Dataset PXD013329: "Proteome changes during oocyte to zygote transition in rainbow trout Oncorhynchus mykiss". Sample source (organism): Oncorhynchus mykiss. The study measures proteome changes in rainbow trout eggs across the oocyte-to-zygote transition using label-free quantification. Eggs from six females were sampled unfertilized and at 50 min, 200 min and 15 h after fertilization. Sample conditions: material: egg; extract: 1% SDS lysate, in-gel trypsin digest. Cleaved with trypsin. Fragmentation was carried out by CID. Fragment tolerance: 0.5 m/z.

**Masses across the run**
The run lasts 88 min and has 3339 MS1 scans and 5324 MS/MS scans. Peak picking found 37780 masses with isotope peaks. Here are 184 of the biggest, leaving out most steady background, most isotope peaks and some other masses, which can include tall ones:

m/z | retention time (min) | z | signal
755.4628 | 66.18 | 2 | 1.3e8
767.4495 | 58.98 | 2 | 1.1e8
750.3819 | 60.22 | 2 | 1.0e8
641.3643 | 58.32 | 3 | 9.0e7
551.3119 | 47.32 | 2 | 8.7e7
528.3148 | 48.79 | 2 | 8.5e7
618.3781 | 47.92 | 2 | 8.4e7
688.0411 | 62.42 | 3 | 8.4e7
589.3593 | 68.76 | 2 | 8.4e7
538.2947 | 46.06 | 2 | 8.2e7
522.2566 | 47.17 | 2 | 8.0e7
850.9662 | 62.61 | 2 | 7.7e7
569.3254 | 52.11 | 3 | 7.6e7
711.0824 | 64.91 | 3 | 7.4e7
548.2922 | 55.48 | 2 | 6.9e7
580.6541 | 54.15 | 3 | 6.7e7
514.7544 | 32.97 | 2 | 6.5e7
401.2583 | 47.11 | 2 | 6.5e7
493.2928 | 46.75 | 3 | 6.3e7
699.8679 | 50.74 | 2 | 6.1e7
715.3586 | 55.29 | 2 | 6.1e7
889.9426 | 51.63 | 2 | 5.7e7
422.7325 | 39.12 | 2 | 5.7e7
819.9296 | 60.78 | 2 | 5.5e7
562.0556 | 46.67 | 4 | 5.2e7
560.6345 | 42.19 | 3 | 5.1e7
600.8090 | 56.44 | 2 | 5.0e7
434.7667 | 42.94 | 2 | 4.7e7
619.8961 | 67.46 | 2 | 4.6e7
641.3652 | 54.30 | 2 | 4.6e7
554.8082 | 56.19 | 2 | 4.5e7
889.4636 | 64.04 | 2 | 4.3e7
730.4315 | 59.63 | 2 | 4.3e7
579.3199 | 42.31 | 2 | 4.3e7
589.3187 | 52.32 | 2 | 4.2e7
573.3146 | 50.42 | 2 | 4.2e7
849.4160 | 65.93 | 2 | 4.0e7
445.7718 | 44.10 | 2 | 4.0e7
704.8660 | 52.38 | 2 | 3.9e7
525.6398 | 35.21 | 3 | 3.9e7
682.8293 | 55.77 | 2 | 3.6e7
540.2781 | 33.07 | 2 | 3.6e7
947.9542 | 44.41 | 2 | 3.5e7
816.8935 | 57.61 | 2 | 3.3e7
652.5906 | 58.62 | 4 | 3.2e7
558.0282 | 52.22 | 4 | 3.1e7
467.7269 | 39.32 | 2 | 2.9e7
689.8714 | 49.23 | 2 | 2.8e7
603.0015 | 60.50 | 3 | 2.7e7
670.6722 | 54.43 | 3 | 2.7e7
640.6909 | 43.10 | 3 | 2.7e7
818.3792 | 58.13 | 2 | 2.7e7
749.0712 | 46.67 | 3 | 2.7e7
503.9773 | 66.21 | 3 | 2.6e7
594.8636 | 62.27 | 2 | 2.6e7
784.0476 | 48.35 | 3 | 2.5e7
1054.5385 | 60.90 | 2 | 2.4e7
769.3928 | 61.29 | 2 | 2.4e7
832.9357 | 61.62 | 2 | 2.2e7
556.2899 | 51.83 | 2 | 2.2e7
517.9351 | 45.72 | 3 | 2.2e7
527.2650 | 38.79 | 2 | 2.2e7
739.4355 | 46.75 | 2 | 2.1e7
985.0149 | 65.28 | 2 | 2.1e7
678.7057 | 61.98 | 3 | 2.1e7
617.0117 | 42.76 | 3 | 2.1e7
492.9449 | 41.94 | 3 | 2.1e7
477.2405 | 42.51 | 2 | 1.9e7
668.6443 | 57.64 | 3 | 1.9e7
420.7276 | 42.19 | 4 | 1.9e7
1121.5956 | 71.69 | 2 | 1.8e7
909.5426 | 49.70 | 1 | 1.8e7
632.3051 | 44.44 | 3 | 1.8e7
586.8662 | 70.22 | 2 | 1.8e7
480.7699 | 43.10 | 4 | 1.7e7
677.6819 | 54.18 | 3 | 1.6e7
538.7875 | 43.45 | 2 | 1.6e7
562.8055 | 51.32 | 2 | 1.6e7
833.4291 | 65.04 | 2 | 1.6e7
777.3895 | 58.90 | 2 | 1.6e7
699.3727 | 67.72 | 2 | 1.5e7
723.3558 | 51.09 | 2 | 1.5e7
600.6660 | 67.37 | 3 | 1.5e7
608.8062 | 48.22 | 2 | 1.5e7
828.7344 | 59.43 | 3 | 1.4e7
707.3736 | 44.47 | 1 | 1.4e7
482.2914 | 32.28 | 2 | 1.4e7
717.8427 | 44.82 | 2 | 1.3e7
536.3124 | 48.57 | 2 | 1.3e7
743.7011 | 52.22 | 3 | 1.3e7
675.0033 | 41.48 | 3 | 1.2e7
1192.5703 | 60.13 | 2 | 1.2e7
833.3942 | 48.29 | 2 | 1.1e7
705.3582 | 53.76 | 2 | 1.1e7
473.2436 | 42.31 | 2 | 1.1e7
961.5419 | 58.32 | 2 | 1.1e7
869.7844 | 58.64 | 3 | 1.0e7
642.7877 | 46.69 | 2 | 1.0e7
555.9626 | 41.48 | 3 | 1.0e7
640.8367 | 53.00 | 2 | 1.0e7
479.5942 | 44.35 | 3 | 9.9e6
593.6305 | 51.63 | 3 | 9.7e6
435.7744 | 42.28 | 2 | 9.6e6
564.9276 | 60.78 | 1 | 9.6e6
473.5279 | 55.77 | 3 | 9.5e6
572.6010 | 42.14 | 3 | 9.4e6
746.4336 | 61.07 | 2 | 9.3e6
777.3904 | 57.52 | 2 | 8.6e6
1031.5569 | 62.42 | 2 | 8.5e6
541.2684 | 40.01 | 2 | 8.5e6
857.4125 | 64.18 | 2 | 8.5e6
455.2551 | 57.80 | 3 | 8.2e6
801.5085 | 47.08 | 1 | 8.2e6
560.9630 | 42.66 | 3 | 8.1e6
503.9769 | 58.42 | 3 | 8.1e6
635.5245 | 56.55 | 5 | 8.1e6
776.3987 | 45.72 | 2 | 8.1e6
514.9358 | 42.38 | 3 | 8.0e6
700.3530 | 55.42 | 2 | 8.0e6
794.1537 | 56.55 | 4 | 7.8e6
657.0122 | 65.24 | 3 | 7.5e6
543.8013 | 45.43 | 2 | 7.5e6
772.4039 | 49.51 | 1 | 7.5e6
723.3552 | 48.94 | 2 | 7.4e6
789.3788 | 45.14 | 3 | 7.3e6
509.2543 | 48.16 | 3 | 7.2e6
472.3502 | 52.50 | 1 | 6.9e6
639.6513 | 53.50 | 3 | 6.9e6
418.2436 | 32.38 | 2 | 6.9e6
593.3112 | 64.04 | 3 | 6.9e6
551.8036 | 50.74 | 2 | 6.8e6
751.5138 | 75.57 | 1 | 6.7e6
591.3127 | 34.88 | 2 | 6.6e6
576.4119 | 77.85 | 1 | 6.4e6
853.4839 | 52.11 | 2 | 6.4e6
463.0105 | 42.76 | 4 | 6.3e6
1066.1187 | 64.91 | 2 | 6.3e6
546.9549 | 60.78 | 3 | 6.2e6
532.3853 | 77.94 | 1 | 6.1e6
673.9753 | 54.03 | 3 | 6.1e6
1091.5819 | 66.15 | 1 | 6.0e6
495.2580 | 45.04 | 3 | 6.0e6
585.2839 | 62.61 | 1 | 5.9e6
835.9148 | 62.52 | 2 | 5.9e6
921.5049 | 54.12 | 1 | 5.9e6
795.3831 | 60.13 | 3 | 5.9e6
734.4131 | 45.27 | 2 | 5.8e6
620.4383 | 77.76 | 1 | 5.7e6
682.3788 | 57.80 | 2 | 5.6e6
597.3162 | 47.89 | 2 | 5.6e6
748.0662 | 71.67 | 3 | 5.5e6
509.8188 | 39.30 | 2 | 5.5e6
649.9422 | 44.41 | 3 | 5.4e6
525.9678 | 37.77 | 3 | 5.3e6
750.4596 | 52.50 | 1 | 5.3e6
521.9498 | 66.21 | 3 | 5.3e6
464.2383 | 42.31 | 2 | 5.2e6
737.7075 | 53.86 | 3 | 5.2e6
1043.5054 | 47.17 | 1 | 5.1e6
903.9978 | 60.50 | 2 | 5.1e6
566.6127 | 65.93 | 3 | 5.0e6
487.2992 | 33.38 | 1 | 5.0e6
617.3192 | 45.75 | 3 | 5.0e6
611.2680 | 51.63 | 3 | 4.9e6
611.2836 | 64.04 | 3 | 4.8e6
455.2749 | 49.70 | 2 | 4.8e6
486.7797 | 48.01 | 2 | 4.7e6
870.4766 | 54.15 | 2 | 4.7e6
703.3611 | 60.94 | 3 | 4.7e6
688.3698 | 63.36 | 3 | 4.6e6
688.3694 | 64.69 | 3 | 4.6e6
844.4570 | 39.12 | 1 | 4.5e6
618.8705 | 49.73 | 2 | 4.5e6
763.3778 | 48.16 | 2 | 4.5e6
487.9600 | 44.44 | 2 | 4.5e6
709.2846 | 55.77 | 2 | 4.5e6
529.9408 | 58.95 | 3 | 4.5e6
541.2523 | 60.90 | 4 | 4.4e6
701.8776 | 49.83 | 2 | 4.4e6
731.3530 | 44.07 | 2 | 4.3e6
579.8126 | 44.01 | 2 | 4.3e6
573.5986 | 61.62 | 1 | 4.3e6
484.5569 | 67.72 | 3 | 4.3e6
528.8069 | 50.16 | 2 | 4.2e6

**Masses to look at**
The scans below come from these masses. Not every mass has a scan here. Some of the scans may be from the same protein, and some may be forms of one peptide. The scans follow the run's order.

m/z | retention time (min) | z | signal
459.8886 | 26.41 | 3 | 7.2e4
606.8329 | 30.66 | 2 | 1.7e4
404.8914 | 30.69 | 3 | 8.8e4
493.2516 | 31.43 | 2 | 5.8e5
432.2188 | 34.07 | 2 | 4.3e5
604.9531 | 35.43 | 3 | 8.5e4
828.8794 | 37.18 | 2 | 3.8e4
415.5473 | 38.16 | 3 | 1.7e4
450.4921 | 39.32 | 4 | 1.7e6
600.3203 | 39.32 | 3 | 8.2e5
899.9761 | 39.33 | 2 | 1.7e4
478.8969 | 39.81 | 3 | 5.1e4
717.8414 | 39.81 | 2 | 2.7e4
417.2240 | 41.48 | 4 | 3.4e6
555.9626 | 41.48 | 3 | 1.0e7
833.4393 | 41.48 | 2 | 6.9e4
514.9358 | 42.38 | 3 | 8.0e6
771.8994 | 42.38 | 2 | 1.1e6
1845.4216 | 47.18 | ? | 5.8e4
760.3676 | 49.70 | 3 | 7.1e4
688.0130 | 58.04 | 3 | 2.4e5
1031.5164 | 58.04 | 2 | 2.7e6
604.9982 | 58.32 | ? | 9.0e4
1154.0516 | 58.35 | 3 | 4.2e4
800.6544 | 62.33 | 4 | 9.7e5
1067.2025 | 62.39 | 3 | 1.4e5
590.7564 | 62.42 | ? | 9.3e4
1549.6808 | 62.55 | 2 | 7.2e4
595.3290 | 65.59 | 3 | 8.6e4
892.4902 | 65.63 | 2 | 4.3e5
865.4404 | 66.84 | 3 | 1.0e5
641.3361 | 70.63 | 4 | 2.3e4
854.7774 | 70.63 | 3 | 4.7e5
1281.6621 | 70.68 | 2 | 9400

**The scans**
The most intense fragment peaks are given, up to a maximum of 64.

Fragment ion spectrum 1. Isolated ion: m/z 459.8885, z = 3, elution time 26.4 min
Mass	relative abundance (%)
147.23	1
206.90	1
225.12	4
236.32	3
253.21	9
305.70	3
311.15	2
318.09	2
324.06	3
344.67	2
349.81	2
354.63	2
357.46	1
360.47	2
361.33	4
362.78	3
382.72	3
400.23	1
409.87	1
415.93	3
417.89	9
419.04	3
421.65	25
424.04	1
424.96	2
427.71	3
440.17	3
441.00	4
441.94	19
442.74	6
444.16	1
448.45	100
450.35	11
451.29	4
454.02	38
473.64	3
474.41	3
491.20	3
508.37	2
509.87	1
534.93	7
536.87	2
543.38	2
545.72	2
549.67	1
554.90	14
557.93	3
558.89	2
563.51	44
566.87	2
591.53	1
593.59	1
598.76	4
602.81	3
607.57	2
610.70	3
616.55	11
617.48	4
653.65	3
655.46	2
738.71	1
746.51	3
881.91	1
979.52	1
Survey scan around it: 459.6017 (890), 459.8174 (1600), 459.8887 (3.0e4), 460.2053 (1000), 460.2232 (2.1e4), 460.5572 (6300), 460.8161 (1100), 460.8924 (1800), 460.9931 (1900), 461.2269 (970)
Explained peaks: y5++ = 305.70; y6++ = 362.78; y8++ = 491.20; y9++ = 534.93; y10++ = 563.51; y11+++ = 421.65; b2 = 253.21; b10++ = 566.87; b11++ = 616.55; y7-H2O++ = 417.89; a2 = 225.12; parent-H2O+++ = 454.02
Sequence: DHGSEQNHINVK [0.99]

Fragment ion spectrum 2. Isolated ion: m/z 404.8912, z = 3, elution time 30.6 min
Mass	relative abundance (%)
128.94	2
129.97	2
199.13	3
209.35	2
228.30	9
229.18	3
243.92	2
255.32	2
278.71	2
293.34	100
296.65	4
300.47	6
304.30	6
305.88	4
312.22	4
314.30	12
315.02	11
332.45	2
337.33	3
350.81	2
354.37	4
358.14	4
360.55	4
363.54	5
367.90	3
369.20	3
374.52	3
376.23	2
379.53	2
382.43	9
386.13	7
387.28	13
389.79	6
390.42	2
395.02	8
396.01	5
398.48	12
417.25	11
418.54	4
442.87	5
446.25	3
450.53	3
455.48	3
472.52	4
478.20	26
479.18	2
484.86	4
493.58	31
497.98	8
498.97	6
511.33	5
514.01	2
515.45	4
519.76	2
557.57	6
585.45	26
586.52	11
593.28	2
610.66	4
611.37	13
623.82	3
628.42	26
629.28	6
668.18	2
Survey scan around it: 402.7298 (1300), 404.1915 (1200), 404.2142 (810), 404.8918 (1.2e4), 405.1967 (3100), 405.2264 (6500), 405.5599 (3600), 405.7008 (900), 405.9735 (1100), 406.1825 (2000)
Explained peaks: y2 = 304.30; y3 = 417.25; y5 = 585.45; y5++ = 293.34; y9++ = 493.58; b2 = 228.30; b6 = 628.42; b6++ = 315.02; b6-NH3 = 611.37; y5 isotope = 586.52; b6 isotope = 629.28
Sequence: VKPSSEPAIER [0.99]

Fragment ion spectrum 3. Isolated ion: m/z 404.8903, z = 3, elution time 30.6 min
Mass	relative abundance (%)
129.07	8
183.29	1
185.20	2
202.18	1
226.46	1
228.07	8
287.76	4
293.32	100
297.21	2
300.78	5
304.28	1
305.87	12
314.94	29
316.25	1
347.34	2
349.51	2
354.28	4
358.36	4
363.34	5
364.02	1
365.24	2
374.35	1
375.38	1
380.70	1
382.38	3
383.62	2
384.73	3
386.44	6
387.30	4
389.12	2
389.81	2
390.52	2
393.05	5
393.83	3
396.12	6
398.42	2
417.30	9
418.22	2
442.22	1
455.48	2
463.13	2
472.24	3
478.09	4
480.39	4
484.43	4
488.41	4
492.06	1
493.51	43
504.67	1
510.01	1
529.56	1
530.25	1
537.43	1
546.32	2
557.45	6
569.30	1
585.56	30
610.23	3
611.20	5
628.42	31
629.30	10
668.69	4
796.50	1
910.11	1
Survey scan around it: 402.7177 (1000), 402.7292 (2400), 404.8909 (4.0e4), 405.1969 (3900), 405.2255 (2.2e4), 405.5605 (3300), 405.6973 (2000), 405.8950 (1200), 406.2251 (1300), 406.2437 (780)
Same precursor as scan 2 and at about the same time. The peaks in common include that scan's b6, b6++, y3, y5, y5++ and y9++.
Explained peaks: y3 = 417.30; y4 = 488.41; y5 = 585.56; y5++ = 293.32; y9++ = 493.51; y10++ = 557.45; b6 = 628.42; b6++ = 314.94; b7++ = 363.34; b9++ = 455.48; b6-H2O++ = 305.87; a3 = 297.21; y3 isotope = 418.22; b6 isotope = 629.30
Sequence: VKPSSEPAIER [0.99]

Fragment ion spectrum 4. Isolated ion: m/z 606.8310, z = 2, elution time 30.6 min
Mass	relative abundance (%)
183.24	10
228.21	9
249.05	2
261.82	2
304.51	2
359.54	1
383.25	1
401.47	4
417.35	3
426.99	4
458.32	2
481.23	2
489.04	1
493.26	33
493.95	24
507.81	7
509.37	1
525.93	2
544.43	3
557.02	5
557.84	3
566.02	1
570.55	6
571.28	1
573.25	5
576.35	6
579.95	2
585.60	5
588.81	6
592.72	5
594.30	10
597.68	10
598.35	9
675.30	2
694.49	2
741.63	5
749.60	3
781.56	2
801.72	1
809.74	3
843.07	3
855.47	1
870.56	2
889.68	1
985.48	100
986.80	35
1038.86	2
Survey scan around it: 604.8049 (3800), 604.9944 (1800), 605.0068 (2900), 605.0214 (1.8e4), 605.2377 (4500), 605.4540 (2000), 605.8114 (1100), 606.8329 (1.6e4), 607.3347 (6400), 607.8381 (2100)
Same neutral mass as scan 2, at another charge and at about the same time. Recurring here: scan 2's b2, y3 and y9++.
Explained peaks: y3 = 417.35; y7++ = 401.47; y9 = 985.48; y9++ = 493.26; b2 = 228.21; b5-H2O = 481.23; parent-H2O++ = 597.68
Sequence: VKPSSEPAIER [0.98]

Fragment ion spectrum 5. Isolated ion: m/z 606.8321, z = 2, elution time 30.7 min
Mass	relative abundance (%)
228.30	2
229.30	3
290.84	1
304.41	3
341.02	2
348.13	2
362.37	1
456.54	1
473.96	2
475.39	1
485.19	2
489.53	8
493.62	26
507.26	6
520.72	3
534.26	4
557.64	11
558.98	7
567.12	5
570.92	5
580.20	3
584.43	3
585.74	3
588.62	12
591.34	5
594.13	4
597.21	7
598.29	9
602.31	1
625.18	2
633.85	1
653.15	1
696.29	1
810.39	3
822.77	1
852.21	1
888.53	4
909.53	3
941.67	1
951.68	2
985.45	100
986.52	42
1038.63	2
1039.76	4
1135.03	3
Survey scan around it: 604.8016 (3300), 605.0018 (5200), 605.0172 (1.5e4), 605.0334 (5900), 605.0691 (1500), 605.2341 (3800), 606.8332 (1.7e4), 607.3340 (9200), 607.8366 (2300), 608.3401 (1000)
Explained peaks: y2 = 304.41; y8 = 888.53; y9 = 985.45; y9++ = 493.62; y10++ = 557.64; b9 = 909.53; b10 = 1038.63; y9 isotope = 986.52
Sequence: VKPSSEPAIER [0.99]

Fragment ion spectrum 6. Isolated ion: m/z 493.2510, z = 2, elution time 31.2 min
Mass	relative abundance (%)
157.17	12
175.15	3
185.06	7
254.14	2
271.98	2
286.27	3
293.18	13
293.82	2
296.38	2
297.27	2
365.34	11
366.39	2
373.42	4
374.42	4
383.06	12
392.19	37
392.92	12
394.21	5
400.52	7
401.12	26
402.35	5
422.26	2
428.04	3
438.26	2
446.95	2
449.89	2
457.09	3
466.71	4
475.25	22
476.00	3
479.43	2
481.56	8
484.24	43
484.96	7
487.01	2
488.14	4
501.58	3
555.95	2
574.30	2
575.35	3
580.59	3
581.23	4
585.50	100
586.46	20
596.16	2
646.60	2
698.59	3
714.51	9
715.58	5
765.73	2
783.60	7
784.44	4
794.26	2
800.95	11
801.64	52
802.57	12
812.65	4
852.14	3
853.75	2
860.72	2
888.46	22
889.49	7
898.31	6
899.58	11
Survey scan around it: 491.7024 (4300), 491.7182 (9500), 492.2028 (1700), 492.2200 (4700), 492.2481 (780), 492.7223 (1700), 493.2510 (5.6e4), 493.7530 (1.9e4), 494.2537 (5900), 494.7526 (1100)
Against scan 3, the neutral mass is about 227.16 Da lighter. Shared peaks include that scan's y5 and y5++. Moved by the same mass: scan 3's b6 to 401.12 (b4 here).
Explained peaks: y1 = 175.15; y5 = 585.50; y5++ = 293.18; y6 = 714.51; y7 = 801.64; y8 = 888.46; b2 = 185.06; b4 = 401.12; y7-H2O++ = 392.19; b3-H2O = 254.14; b4-H2O = 383.06; a2 or y1-H2O = 157.17; parent-H2O++ = 484.24; y5 isotope = 586.46; y6 isotope = 715.58; y7 isotope = 802.57; y8 isotope = 889.49
Sequence: PSSEPAIER [0.99]

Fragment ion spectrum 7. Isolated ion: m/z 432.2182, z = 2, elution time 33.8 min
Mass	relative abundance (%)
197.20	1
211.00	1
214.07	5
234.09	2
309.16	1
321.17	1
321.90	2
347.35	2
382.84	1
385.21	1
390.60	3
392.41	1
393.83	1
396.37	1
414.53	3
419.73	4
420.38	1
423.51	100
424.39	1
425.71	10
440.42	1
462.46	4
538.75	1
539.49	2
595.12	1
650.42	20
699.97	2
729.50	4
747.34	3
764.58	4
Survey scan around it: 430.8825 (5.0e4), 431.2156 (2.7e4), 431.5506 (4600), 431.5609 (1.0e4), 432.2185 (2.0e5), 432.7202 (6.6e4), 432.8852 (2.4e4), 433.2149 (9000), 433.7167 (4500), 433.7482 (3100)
Explained peaks: y3 = 347.35; y4 = 462.46; y6 = 650.42; y7 = 764.58; b2 = 214.07; y7-NH3 = 747.34; parent-H2O++ = 423.51
Sequence: VNGMDISK [0.98]

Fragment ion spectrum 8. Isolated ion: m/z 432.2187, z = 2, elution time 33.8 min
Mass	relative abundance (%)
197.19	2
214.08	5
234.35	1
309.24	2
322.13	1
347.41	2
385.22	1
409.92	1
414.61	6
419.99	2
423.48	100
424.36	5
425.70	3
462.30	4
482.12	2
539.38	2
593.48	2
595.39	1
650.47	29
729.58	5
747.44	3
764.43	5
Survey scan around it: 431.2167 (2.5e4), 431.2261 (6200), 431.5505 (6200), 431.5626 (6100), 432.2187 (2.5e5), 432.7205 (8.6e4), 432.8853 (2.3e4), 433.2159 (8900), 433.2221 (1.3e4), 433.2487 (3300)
Same precursor as scan 7 and at about the same time. The peaks in common include that scan's b2, y3, y4, y6 and y7.
Explained peaks: y3 = 347.41; y4 = 462.30; y6 = 650.47; y7 = 764.43; b2 = 214.08; y7-NH3 = 747.44; parent-H2O++ = 423.48
Sequence: VNGMDISK [0.99]

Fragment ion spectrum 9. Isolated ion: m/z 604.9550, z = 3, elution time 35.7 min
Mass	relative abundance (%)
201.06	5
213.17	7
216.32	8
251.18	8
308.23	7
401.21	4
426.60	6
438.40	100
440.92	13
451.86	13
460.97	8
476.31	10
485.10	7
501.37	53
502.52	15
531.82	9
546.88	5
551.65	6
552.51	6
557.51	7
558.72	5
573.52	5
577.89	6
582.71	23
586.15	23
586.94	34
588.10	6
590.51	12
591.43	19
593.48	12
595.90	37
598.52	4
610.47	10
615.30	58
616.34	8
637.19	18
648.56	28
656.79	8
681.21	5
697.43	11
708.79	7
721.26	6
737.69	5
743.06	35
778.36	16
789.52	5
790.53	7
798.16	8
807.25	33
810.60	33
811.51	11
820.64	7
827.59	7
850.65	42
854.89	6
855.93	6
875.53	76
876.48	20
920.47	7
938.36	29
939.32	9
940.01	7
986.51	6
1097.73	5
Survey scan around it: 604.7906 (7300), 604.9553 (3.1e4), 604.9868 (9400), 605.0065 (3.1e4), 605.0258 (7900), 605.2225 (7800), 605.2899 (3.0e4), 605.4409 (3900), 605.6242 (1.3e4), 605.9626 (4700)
Explained peaks: y4 = 501.37; y4++ = 251.18; y5 = 615.30; y5++ = 308.23; y6 = 778.36; y7 = 875.53; y7++ = 438.40; y11++ = 637.19; y13++ = 743.06; y14++ = 807.25; y15++ = 850.65; b2 = 201.06; b6 = 598.52; b8 = 810.60; b9 = 938.36; b12++ = 656.79; y8-NH3 = 986.51; b9-H2O = 920.47; b9-H2O++ = 460.97; y5 isotope = 616.34; b8 isotope = 811.51; y7 isotope = 876.48; b9 isotope = 939.32
Sequence: ISKPDGPDQPYNPNDR [0.99]

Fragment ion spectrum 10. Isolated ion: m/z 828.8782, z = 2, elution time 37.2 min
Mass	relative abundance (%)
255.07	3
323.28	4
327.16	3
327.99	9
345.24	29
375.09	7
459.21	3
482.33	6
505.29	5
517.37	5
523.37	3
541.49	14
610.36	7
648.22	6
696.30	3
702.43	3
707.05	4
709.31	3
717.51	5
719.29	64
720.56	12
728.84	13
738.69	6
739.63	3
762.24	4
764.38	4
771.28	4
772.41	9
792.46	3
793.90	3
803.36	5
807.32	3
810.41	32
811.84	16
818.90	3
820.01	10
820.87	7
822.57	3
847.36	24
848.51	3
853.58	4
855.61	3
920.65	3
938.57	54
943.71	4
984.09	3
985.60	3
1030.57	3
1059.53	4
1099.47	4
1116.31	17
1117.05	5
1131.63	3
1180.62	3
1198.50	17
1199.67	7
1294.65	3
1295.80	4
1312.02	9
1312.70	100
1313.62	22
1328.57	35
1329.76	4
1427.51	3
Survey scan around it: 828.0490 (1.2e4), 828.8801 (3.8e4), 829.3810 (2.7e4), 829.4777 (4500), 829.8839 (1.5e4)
Compared with scan 9, the neutral mass is about 156.10 Da lighter. Shared peaks include scan 9's b8 and b9. Moved by the same mass, divided by the ion's charge: scan 9's y4 to 345.24 (y3 here), y5 to 459.21 (y4 here), y7 to 719.29 (y6 here), y14++ to 728.84 (y13++ here), y15++ to 772.41 (y14++ here).
Explained peaks: y3 = 345.24; y4 = 459.21; y6 = 719.29; y7 = 847.36; y9 = 1059.53; y10 = 1116.31; y12 = 1328.57; y13++ = 728.84; y14++ = 772.41; b5 = 541.49; b8 = 810.41; b9 = 938.57; b11 = 1198.50; b12 = 1312.70; y3-H2O = 327.16; y3-NH3 = 327.99; y6-NH3 = 702.43; y10-NH3 = 1099.47; b5-H2O = 523.37; b8-H2O = 792.46; b11-H2O = 1180.62; b12-H2O = 1294.65; parent-H2O++ = 820.01; y7 isotope = 848.51; b11 isotope = 1199.67; b12 isotope = 1313.62; y12 isotope = 1329.76
Sequence: ISKPDGPDQPYNPND [0.99]

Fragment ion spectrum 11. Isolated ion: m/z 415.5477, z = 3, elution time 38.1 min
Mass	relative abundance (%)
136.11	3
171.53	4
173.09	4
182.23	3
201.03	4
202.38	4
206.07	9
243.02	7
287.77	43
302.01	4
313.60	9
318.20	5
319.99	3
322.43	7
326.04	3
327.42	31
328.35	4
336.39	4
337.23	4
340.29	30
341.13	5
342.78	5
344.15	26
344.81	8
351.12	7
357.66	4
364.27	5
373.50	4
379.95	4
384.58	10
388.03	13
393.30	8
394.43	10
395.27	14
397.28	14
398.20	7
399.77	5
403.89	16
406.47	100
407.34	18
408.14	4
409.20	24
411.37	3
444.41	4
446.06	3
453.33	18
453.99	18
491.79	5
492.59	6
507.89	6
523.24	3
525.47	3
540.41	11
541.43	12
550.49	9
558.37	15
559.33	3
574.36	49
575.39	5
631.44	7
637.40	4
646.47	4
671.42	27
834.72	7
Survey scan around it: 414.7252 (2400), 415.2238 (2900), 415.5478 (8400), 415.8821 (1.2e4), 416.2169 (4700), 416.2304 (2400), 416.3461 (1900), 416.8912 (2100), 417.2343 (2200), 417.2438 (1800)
Explained peaks: y3 = 340.29; y4 = 411.37; y5 = 574.36; y5++ = 287.77; y7++ = 388.03; b6 = 558.37; b7 = 671.42; b7++ = 336.39; y4-H2O = 393.30; b6-H2O = 540.41; b7-H2O++ = 327.42; y6++ or a4 = 344.15; b9++ or b5-H2O = 453.33; immonium Y = 136.11; b6 isotope = 559.33; y5 isotope = 575.39
Sequence: KGEGVSLYAPSH [0.99]

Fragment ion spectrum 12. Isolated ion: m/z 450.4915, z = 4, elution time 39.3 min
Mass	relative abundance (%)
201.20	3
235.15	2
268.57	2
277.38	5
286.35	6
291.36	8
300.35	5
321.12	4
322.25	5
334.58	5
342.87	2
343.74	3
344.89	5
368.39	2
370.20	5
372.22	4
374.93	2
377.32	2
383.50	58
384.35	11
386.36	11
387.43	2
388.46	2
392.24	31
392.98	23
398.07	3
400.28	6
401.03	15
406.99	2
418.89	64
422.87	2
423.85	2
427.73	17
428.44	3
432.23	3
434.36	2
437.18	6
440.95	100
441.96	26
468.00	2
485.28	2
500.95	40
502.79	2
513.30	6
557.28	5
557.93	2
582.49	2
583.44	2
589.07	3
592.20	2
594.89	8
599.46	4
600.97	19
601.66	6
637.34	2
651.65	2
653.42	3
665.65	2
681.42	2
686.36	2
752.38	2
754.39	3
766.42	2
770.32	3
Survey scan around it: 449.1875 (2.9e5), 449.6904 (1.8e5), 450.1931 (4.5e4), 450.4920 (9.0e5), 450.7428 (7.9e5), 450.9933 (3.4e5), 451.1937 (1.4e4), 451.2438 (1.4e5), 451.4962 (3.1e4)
Explained peaks: y7 = 766.42; y8++ = 418.89; y9++ = 500.95; y11++ = 600.97; y11+++ = 401.03; b6 = 599.46; b7 = 686.36; b8++ = 400.28
Sequence: QKGEGVSLYAPSHGLQK [0.98]

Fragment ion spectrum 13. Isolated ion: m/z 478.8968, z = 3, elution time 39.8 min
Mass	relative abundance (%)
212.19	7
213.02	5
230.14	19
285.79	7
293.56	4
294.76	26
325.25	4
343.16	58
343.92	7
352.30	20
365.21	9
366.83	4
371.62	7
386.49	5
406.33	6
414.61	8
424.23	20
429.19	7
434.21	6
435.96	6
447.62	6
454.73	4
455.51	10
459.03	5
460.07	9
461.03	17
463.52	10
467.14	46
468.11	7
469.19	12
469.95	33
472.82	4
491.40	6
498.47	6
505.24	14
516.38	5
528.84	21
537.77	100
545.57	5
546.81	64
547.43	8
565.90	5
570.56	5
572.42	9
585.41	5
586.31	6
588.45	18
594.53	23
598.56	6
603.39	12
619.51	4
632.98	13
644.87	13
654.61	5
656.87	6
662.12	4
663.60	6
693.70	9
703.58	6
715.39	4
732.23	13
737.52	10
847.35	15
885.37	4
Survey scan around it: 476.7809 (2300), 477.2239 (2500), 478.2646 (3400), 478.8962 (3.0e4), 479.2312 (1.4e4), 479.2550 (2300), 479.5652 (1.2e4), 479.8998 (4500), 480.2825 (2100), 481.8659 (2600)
Explained peaks: y5 = 491.40; y6++ = 294.76; y7++ = 352.30; y9++ = 498.47; y10++ = 546.81; b2 = 230.14; b3 = 343.16; b6 = 732.23; b6++ = 366.83; b7 = 847.35; b7++ = 424.23; b9++ = 516.38; b12++ = 644.87; y10-H2O++ = 537.77; y11-H2O++ = 594.53; b2-H2O = 212.19; b3-H2O = 325.25; b5-NH3 = 586.31; y6 or b11++ = 588.45; b5 or y11++ = 603.39
Sequence: DNLPYEDPSGSIK [0.99]

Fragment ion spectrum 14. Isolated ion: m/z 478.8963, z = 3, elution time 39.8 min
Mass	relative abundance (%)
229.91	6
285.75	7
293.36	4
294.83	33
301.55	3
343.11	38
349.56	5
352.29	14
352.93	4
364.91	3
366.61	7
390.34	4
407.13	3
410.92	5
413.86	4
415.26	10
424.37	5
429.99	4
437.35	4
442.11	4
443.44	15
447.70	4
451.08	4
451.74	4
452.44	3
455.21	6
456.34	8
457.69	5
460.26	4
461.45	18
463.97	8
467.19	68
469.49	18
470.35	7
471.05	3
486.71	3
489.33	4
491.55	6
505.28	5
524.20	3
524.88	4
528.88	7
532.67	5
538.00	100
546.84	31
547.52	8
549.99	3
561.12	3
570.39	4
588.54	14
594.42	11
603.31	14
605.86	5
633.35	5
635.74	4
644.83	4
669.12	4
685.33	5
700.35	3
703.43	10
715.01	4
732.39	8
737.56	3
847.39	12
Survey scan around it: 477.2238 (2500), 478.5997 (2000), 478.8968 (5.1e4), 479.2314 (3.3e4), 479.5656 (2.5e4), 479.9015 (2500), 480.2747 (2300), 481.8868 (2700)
Same precursor as scan 13 and at about the same time. Shared peaks include that scan's b3, b6, b7, y6++, y7++ and y10++.
Explained peaks: y6++ = 294.83; y7 = 703.43; y7++ = 352.29; y10++ = 546.84; b3 = 343.11; b6 = 732.39; b7 = 847.39; y10-H2O++ = 538.00; y11-H2O++ = 594.42; b7-H2O++ = 415.26; b11++ or y6 = 588.54; b5 or y11++ = 603.31
Sequence: DNLPYEDPSGSIK [0.98]

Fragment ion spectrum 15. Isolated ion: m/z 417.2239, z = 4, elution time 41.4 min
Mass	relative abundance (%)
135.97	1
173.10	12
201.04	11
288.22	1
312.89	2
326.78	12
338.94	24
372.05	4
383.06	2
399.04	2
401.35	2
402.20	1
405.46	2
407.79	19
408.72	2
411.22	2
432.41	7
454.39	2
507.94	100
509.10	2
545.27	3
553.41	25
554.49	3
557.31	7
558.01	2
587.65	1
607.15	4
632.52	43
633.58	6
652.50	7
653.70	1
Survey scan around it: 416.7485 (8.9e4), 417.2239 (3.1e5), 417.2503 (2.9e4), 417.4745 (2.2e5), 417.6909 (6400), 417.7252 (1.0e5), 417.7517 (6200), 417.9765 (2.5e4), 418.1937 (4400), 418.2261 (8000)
Explained peaks: y8++ = 507.94; y8+++ = 338.94; y9+++ = 372.05; y10++ = 607.15; b4 = 454.39; b5 = 553.41; b6 = 652.50; b6++ = 326.78; b5 isotope = 554.49; b6 isotope = 653.70
Sequence: KDPIVVPDNNYVHR [0.90]

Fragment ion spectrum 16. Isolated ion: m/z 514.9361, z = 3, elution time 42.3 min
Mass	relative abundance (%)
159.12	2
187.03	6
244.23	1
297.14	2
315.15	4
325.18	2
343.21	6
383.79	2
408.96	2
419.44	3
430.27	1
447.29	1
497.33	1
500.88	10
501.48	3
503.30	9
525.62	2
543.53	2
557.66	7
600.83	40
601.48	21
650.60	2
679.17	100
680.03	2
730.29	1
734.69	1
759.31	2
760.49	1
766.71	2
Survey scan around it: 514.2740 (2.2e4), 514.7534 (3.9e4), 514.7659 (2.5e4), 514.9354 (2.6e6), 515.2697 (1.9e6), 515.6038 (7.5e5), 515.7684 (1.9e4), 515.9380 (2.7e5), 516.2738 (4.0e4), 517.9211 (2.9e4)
Relative to scan 12, this peptide measures about 256.15 Da lighter. Shared peaks include that scan's y7, y9++ and y11++. Moved by the same mass: that scan's b6 to 343.21 (b4 here).
Explained peaks: y7 = 766.71; y7++ = 383.79; y8++ = 419.44; y9++ = 500.88; y10++ = 557.66; y11++ = 600.83; y12++ = 650.60; y13++ = 679.17; b2 = 187.03; b4 = 343.21; b4-H2O = 325.18
Sequence: GEGVSLYAPSHGLQK [0.99]

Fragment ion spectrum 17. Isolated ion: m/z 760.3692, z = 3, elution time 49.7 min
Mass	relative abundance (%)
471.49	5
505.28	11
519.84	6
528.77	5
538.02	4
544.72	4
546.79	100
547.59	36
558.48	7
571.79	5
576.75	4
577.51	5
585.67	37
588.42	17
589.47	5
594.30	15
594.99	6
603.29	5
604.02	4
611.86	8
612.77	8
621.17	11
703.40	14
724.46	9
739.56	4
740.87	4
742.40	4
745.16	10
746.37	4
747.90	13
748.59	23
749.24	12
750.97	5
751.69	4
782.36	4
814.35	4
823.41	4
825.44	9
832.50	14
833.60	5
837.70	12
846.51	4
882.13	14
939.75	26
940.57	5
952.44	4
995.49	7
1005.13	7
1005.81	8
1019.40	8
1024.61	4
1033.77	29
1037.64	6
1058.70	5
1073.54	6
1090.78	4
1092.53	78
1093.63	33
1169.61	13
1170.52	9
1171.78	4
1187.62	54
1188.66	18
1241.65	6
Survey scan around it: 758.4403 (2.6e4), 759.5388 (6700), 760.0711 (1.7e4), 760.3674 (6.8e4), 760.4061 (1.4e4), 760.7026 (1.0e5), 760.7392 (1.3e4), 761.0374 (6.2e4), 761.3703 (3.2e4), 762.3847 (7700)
Against scan 13, this peptide measures about 844.42 Da heavier. Recurring here: scan 13's y10++. Moved by the same mass, divided by the ion's charge: that scan's b3 to 1187.62 (b11 here), b7++ to 846.51 (b15++ here).
Explained peaks: y6 = 588.42; y7 = 703.40; y8 = 832.50; y9 = 995.49; y10 = 1092.53; y10++ = 546.79; y11++ = 603.29; y15++ = 825.44; y16++ = 882.13; y17++ = 939.75; y18++ = 1005.13; y19++ = 1033.77; y20++ = 1090.78; b11 = 1187.62; b13++ = 724.46; b15++ = 846.51; b11-H2O = 1169.61; b11-H2O++ or b11-NH3++ = 585.67; b11++ or y11-H2O++ = 594.30; y6 isotope = 589.47; y8 isotope = 833.60; y10 isotope = 1093.63; b11-H2O isotope = 1170.52; b11 isotope = 1188.66
Sequence: VNGMDISKDNLPYEDPSGSIK [0.99]

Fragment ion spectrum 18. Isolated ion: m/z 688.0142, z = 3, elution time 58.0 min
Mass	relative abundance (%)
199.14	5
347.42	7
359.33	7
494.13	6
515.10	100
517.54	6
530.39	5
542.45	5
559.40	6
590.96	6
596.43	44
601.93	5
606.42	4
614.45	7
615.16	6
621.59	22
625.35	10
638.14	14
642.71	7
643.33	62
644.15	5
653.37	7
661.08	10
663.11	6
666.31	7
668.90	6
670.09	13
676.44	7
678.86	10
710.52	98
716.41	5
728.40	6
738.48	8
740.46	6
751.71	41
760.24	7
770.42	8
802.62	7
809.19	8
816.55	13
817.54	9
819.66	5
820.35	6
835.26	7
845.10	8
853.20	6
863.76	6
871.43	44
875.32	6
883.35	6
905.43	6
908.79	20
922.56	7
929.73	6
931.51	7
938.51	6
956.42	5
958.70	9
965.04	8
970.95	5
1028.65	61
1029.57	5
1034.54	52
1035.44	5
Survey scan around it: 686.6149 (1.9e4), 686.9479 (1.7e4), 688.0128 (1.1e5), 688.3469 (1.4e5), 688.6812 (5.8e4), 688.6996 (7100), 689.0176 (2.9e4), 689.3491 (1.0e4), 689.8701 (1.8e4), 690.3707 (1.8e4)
Explained peaks: y3 = 359.33; y9 = 1028.65; y9++ = 515.10; y10++ = 596.43; y12++ = 710.52; b6 = 643.33; b8 = 871.43; b9 = 1034.54; b16++ = 908.79; b17++ = 958.70; b6-H2O = 625.35; b7-H2O = 740.46; b6 isotope = 644.15; y9 isotope = 1029.57; b9 isotope = 1035.44
Sequence: ISDIDVDLYPEDNDVIVK [0.90]

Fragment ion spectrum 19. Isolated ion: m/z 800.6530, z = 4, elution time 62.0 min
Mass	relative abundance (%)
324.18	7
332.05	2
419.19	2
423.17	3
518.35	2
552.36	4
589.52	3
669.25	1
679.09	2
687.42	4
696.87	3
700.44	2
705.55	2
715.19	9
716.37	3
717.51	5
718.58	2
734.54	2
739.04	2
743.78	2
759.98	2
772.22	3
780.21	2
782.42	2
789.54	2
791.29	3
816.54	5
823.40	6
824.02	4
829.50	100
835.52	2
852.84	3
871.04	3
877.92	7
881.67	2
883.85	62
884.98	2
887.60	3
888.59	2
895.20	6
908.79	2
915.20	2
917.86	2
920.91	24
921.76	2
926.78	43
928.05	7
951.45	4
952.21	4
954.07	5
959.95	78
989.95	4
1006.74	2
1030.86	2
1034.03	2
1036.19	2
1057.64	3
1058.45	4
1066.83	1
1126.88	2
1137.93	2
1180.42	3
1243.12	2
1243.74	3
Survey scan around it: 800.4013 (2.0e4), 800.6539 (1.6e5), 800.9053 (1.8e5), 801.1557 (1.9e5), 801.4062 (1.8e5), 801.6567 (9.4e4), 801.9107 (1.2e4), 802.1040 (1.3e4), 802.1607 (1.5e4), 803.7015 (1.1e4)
Explained peaks: y4 = 419.19; y5 = 518.35; y6 = 589.52; y7 = 717.51; y8 = 816.54; y9 = 887.60; y14++ = 739.04; y16++ = 852.84; y20++ = 1057.64; y23+++ = 829.50; y24+++ = 883.85; y25+++ = 926.78; y26+++ = 959.95; b2 = 324.18; b3 = 423.17; b4 = 552.36; b5 = 715.19; y7-NH3 = 700.44; y25-H2O+++ or y25-NH3+++ = 920.91; b5 isotope = 716.37; y7 isotope = 718.58; y9 isotope = 888.59
Sequence: YC[+57.0215]VEYPNC[+57.0215]PAELVKPIHELAVQAVANSK [0.99]

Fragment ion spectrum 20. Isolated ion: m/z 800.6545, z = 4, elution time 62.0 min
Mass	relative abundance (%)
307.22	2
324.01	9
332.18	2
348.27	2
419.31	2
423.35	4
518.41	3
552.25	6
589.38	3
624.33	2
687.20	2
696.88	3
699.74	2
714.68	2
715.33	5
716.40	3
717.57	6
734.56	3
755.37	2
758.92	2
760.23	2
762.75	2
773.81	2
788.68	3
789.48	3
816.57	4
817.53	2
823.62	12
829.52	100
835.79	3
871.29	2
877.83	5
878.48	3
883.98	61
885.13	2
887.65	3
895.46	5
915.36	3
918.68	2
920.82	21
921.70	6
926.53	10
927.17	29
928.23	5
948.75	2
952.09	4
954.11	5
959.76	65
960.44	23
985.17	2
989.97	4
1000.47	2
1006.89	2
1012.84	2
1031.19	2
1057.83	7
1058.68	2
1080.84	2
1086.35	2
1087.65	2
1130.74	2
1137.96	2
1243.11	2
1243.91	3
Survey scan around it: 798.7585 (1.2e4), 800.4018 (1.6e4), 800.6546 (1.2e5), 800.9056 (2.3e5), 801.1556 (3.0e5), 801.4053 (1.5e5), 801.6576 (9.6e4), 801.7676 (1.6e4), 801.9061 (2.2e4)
The same precursor as scan 19 and at about the same time. Recurring here: scan 19's y5, y6, y7, y8, y9, y20++, y23+++ and y26+++.
Explained peaks: y5 = 518.41; y6 = 589.38; y7 = 717.57; y8 = 816.57; y9 = 887.65; y20++ = 1057.83; y21++ = 1137.96; y23+++ = 829.52; y26+++ = 959.76; b2 = 324.01; b3 = 423.35; b4 = 552.25; b5 = 715.33; b7 = 926.53; y25-H2O+++ = 920.82; b5 isotope = 716.40; y8 isotope = 817.53
Sequence: YC[+57.0215]VEYPNC[+57.0215]PAELVKPIHELAVQAVANSK [0.99]

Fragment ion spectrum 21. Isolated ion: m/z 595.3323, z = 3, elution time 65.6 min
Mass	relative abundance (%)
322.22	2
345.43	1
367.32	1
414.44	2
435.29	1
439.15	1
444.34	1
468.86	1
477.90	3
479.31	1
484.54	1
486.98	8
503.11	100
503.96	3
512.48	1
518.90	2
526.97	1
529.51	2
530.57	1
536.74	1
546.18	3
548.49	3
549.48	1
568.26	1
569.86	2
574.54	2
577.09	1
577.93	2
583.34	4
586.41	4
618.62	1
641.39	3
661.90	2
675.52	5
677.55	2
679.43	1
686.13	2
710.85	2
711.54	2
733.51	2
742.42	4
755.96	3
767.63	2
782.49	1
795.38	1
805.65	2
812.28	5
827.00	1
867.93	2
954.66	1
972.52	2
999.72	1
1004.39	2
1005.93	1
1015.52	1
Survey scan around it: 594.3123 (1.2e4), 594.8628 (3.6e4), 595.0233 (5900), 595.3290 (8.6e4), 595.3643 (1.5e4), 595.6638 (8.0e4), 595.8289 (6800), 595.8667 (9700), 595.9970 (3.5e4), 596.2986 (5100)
Explained peaks: y7 = 675.52; y10++ = 486.98; y14++ = 686.13; y15++ = 742.42; b3 = 414.44; b15++ = 755.96; y10-H2O++ = 477.90; b14-H2O++ = 711.54
Sequence: NWILDAVPSIGSSVAVR [0.98]

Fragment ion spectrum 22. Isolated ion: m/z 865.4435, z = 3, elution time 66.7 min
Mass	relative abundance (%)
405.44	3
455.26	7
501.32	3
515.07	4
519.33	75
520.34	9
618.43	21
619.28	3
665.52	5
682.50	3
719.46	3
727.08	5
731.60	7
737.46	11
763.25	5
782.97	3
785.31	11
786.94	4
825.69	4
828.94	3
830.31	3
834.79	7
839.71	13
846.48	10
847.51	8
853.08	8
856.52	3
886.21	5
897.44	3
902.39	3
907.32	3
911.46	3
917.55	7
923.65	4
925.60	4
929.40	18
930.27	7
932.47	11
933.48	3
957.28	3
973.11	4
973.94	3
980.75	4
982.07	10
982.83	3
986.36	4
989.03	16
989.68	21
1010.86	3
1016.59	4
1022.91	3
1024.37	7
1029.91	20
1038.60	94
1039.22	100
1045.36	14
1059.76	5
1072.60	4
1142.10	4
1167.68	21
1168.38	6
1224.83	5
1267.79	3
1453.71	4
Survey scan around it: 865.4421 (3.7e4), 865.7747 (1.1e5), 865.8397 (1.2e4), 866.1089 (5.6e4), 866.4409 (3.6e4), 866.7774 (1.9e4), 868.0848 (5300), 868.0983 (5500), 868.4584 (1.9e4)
Explained peaks: y4 = 519.33; y5 = 618.43; y6 = 731.60; y7 = 846.48; y8 = 917.55; y16++ = 929.40; y18++ = 1059.76; y20++ = 1167.68; b6 = 737.46; b13++ = 782.97; b14++ = 839.71; b16++ = 932.47; b17++ = 989.03; b18++ = 1038.60; b21++ = 1224.83; y4-H2O = 501.32; b6-H2O = 719.46; y4 isotope = 520.34; y5 isotope = 619.28
Sequence: IM[+15.9949]SEFIPGHIPYYLADLVPM[+15.9949]QK [0.98]

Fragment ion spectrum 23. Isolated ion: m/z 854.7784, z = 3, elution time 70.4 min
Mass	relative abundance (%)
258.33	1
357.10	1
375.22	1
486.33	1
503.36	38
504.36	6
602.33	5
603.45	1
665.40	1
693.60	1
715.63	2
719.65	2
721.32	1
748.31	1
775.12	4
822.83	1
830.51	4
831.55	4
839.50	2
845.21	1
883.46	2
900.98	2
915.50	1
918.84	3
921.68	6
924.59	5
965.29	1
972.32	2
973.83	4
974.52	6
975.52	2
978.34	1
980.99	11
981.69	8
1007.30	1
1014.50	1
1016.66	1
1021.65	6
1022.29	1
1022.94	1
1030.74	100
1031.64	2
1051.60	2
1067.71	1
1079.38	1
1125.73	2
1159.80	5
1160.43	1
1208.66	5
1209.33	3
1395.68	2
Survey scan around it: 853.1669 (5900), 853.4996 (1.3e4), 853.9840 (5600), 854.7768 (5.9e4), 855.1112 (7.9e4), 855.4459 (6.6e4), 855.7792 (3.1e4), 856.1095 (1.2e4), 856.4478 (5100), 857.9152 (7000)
Explained peaks: y4 = 503.36; y5 = 602.33; y6 = 715.63; y7 = 830.51; y16++ = 921.68; y18++ = 1051.60; b13++ = 775.12; b16++ = 924.59; b17++ = 980.99; b18++ = 1030.74; b21++ = 1208.66; b18-H2O++ = 1021.65; y4 isotope = 504.36; y5 isotope = 603.45
Sequence: IMSEFIPGHIPYYLADLVPMQK [0.99]

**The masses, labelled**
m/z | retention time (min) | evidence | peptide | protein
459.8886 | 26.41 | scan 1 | DHGSEQNHINVK | a variant or close relative of vtg1
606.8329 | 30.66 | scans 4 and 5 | VKPSSEPAIER | a variant or close relative of vtg1
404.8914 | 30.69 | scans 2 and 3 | VKPSSEPAIER | a variant or close relative of vtg1
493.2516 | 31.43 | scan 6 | PSSEPAIER | a variant or close relative of vtg1
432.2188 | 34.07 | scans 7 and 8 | VNGMDISK | a variant or close relative of vtg1
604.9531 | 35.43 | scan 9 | ISKPDGPDQPYNPNDR | a variant or close relative of vtg1
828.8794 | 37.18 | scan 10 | ISKPDGPDQPYNPND | a variant or close relative of vtg1
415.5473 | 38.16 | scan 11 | KGEGVSLYAPSH | a variant or close relative of vtg1
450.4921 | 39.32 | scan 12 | QKGEGVSLYAPSHGLQK | a variant or close relative of vtg1
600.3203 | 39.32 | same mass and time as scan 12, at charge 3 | QKGEGVSLYAPSHGLQK | a variant or close relative of vtg1
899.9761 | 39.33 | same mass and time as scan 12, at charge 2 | QKGEGVSLYAPSHGLQK | a variant or close relative of vtg1
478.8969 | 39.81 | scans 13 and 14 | DNLPYEDPSGSIK | a variant or close relative of vtg1
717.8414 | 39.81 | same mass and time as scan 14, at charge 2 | DNLPYEDPSGSIK | a variant or close relative of vtg1
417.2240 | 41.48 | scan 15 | KDPIVVPDNNYVHR | a variant or close relative of vtg1
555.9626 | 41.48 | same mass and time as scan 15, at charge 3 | KDPIVVPDNNYVHR | a variant or close relative of vtg1
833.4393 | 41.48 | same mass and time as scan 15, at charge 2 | KDPIVVPDNNYVHR | a variant or close relative of vtg1
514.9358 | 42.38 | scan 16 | GEGVSLYAPSHGLQK | a variant or close relative of vtg1
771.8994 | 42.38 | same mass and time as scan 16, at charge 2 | GEGVSLYAPSHGLQK | a variant or close relative of vtg1
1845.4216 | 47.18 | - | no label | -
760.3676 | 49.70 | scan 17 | VNGMDISKDNLPYEDPSGSIK | a variant or close relative of vtg1
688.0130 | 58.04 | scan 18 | ISDIDVDLYPEDNDVIVK | a variant or close relative of vtg1
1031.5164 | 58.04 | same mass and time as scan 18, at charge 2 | ISDIDVDLYPEDNDVIVK | a variant or close relative of vtg1
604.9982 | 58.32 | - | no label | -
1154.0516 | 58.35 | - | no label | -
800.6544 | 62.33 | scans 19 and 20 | YC[+57.0215]VEYPNC[+57.0215]PAELVKPIHELAVQAVANSK | a variant or close relative of vtg1
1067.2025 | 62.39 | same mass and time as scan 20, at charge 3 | YC[+57.0215]VEYPNC[+57.0215]PAELVKPIHELAVQAVANSK | a variant or close relative of vtg1
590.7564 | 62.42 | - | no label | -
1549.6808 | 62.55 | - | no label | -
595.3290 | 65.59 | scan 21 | NWILDAVPSIGSSVAVR | a variant or close relative of vtg1
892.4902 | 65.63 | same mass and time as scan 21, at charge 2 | NWILDAVPSIGSSVAVR | a variant or close relative of vtg1
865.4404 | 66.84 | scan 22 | IM[+15.9949]SEFIPGHIPYYLADLVPM[+15.9949]QK | a variant or close relative of vtg1
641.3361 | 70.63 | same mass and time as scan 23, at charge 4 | IMSEFIPGHIPYYLADLVPMQK | a variant or close relative of vtg1
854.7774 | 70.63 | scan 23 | IMSEFIPGHIPYYLADLVPMQK | a variant or close relative of vtg1
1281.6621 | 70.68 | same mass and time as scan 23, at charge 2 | IMSEFIPGHIPYYLADLVPMQK | a variant or close relative of vtg1

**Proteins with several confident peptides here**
- Scans 1, 2, 3, 4, 5, 6, 7, 8, 9, 10, 11, 12, 13, 14, 15, 16, 17, 18, 19, 20, 21, 22 and 23: 16 peptides of Vitellogenin (vtg1, Q92093) or of its close relatives.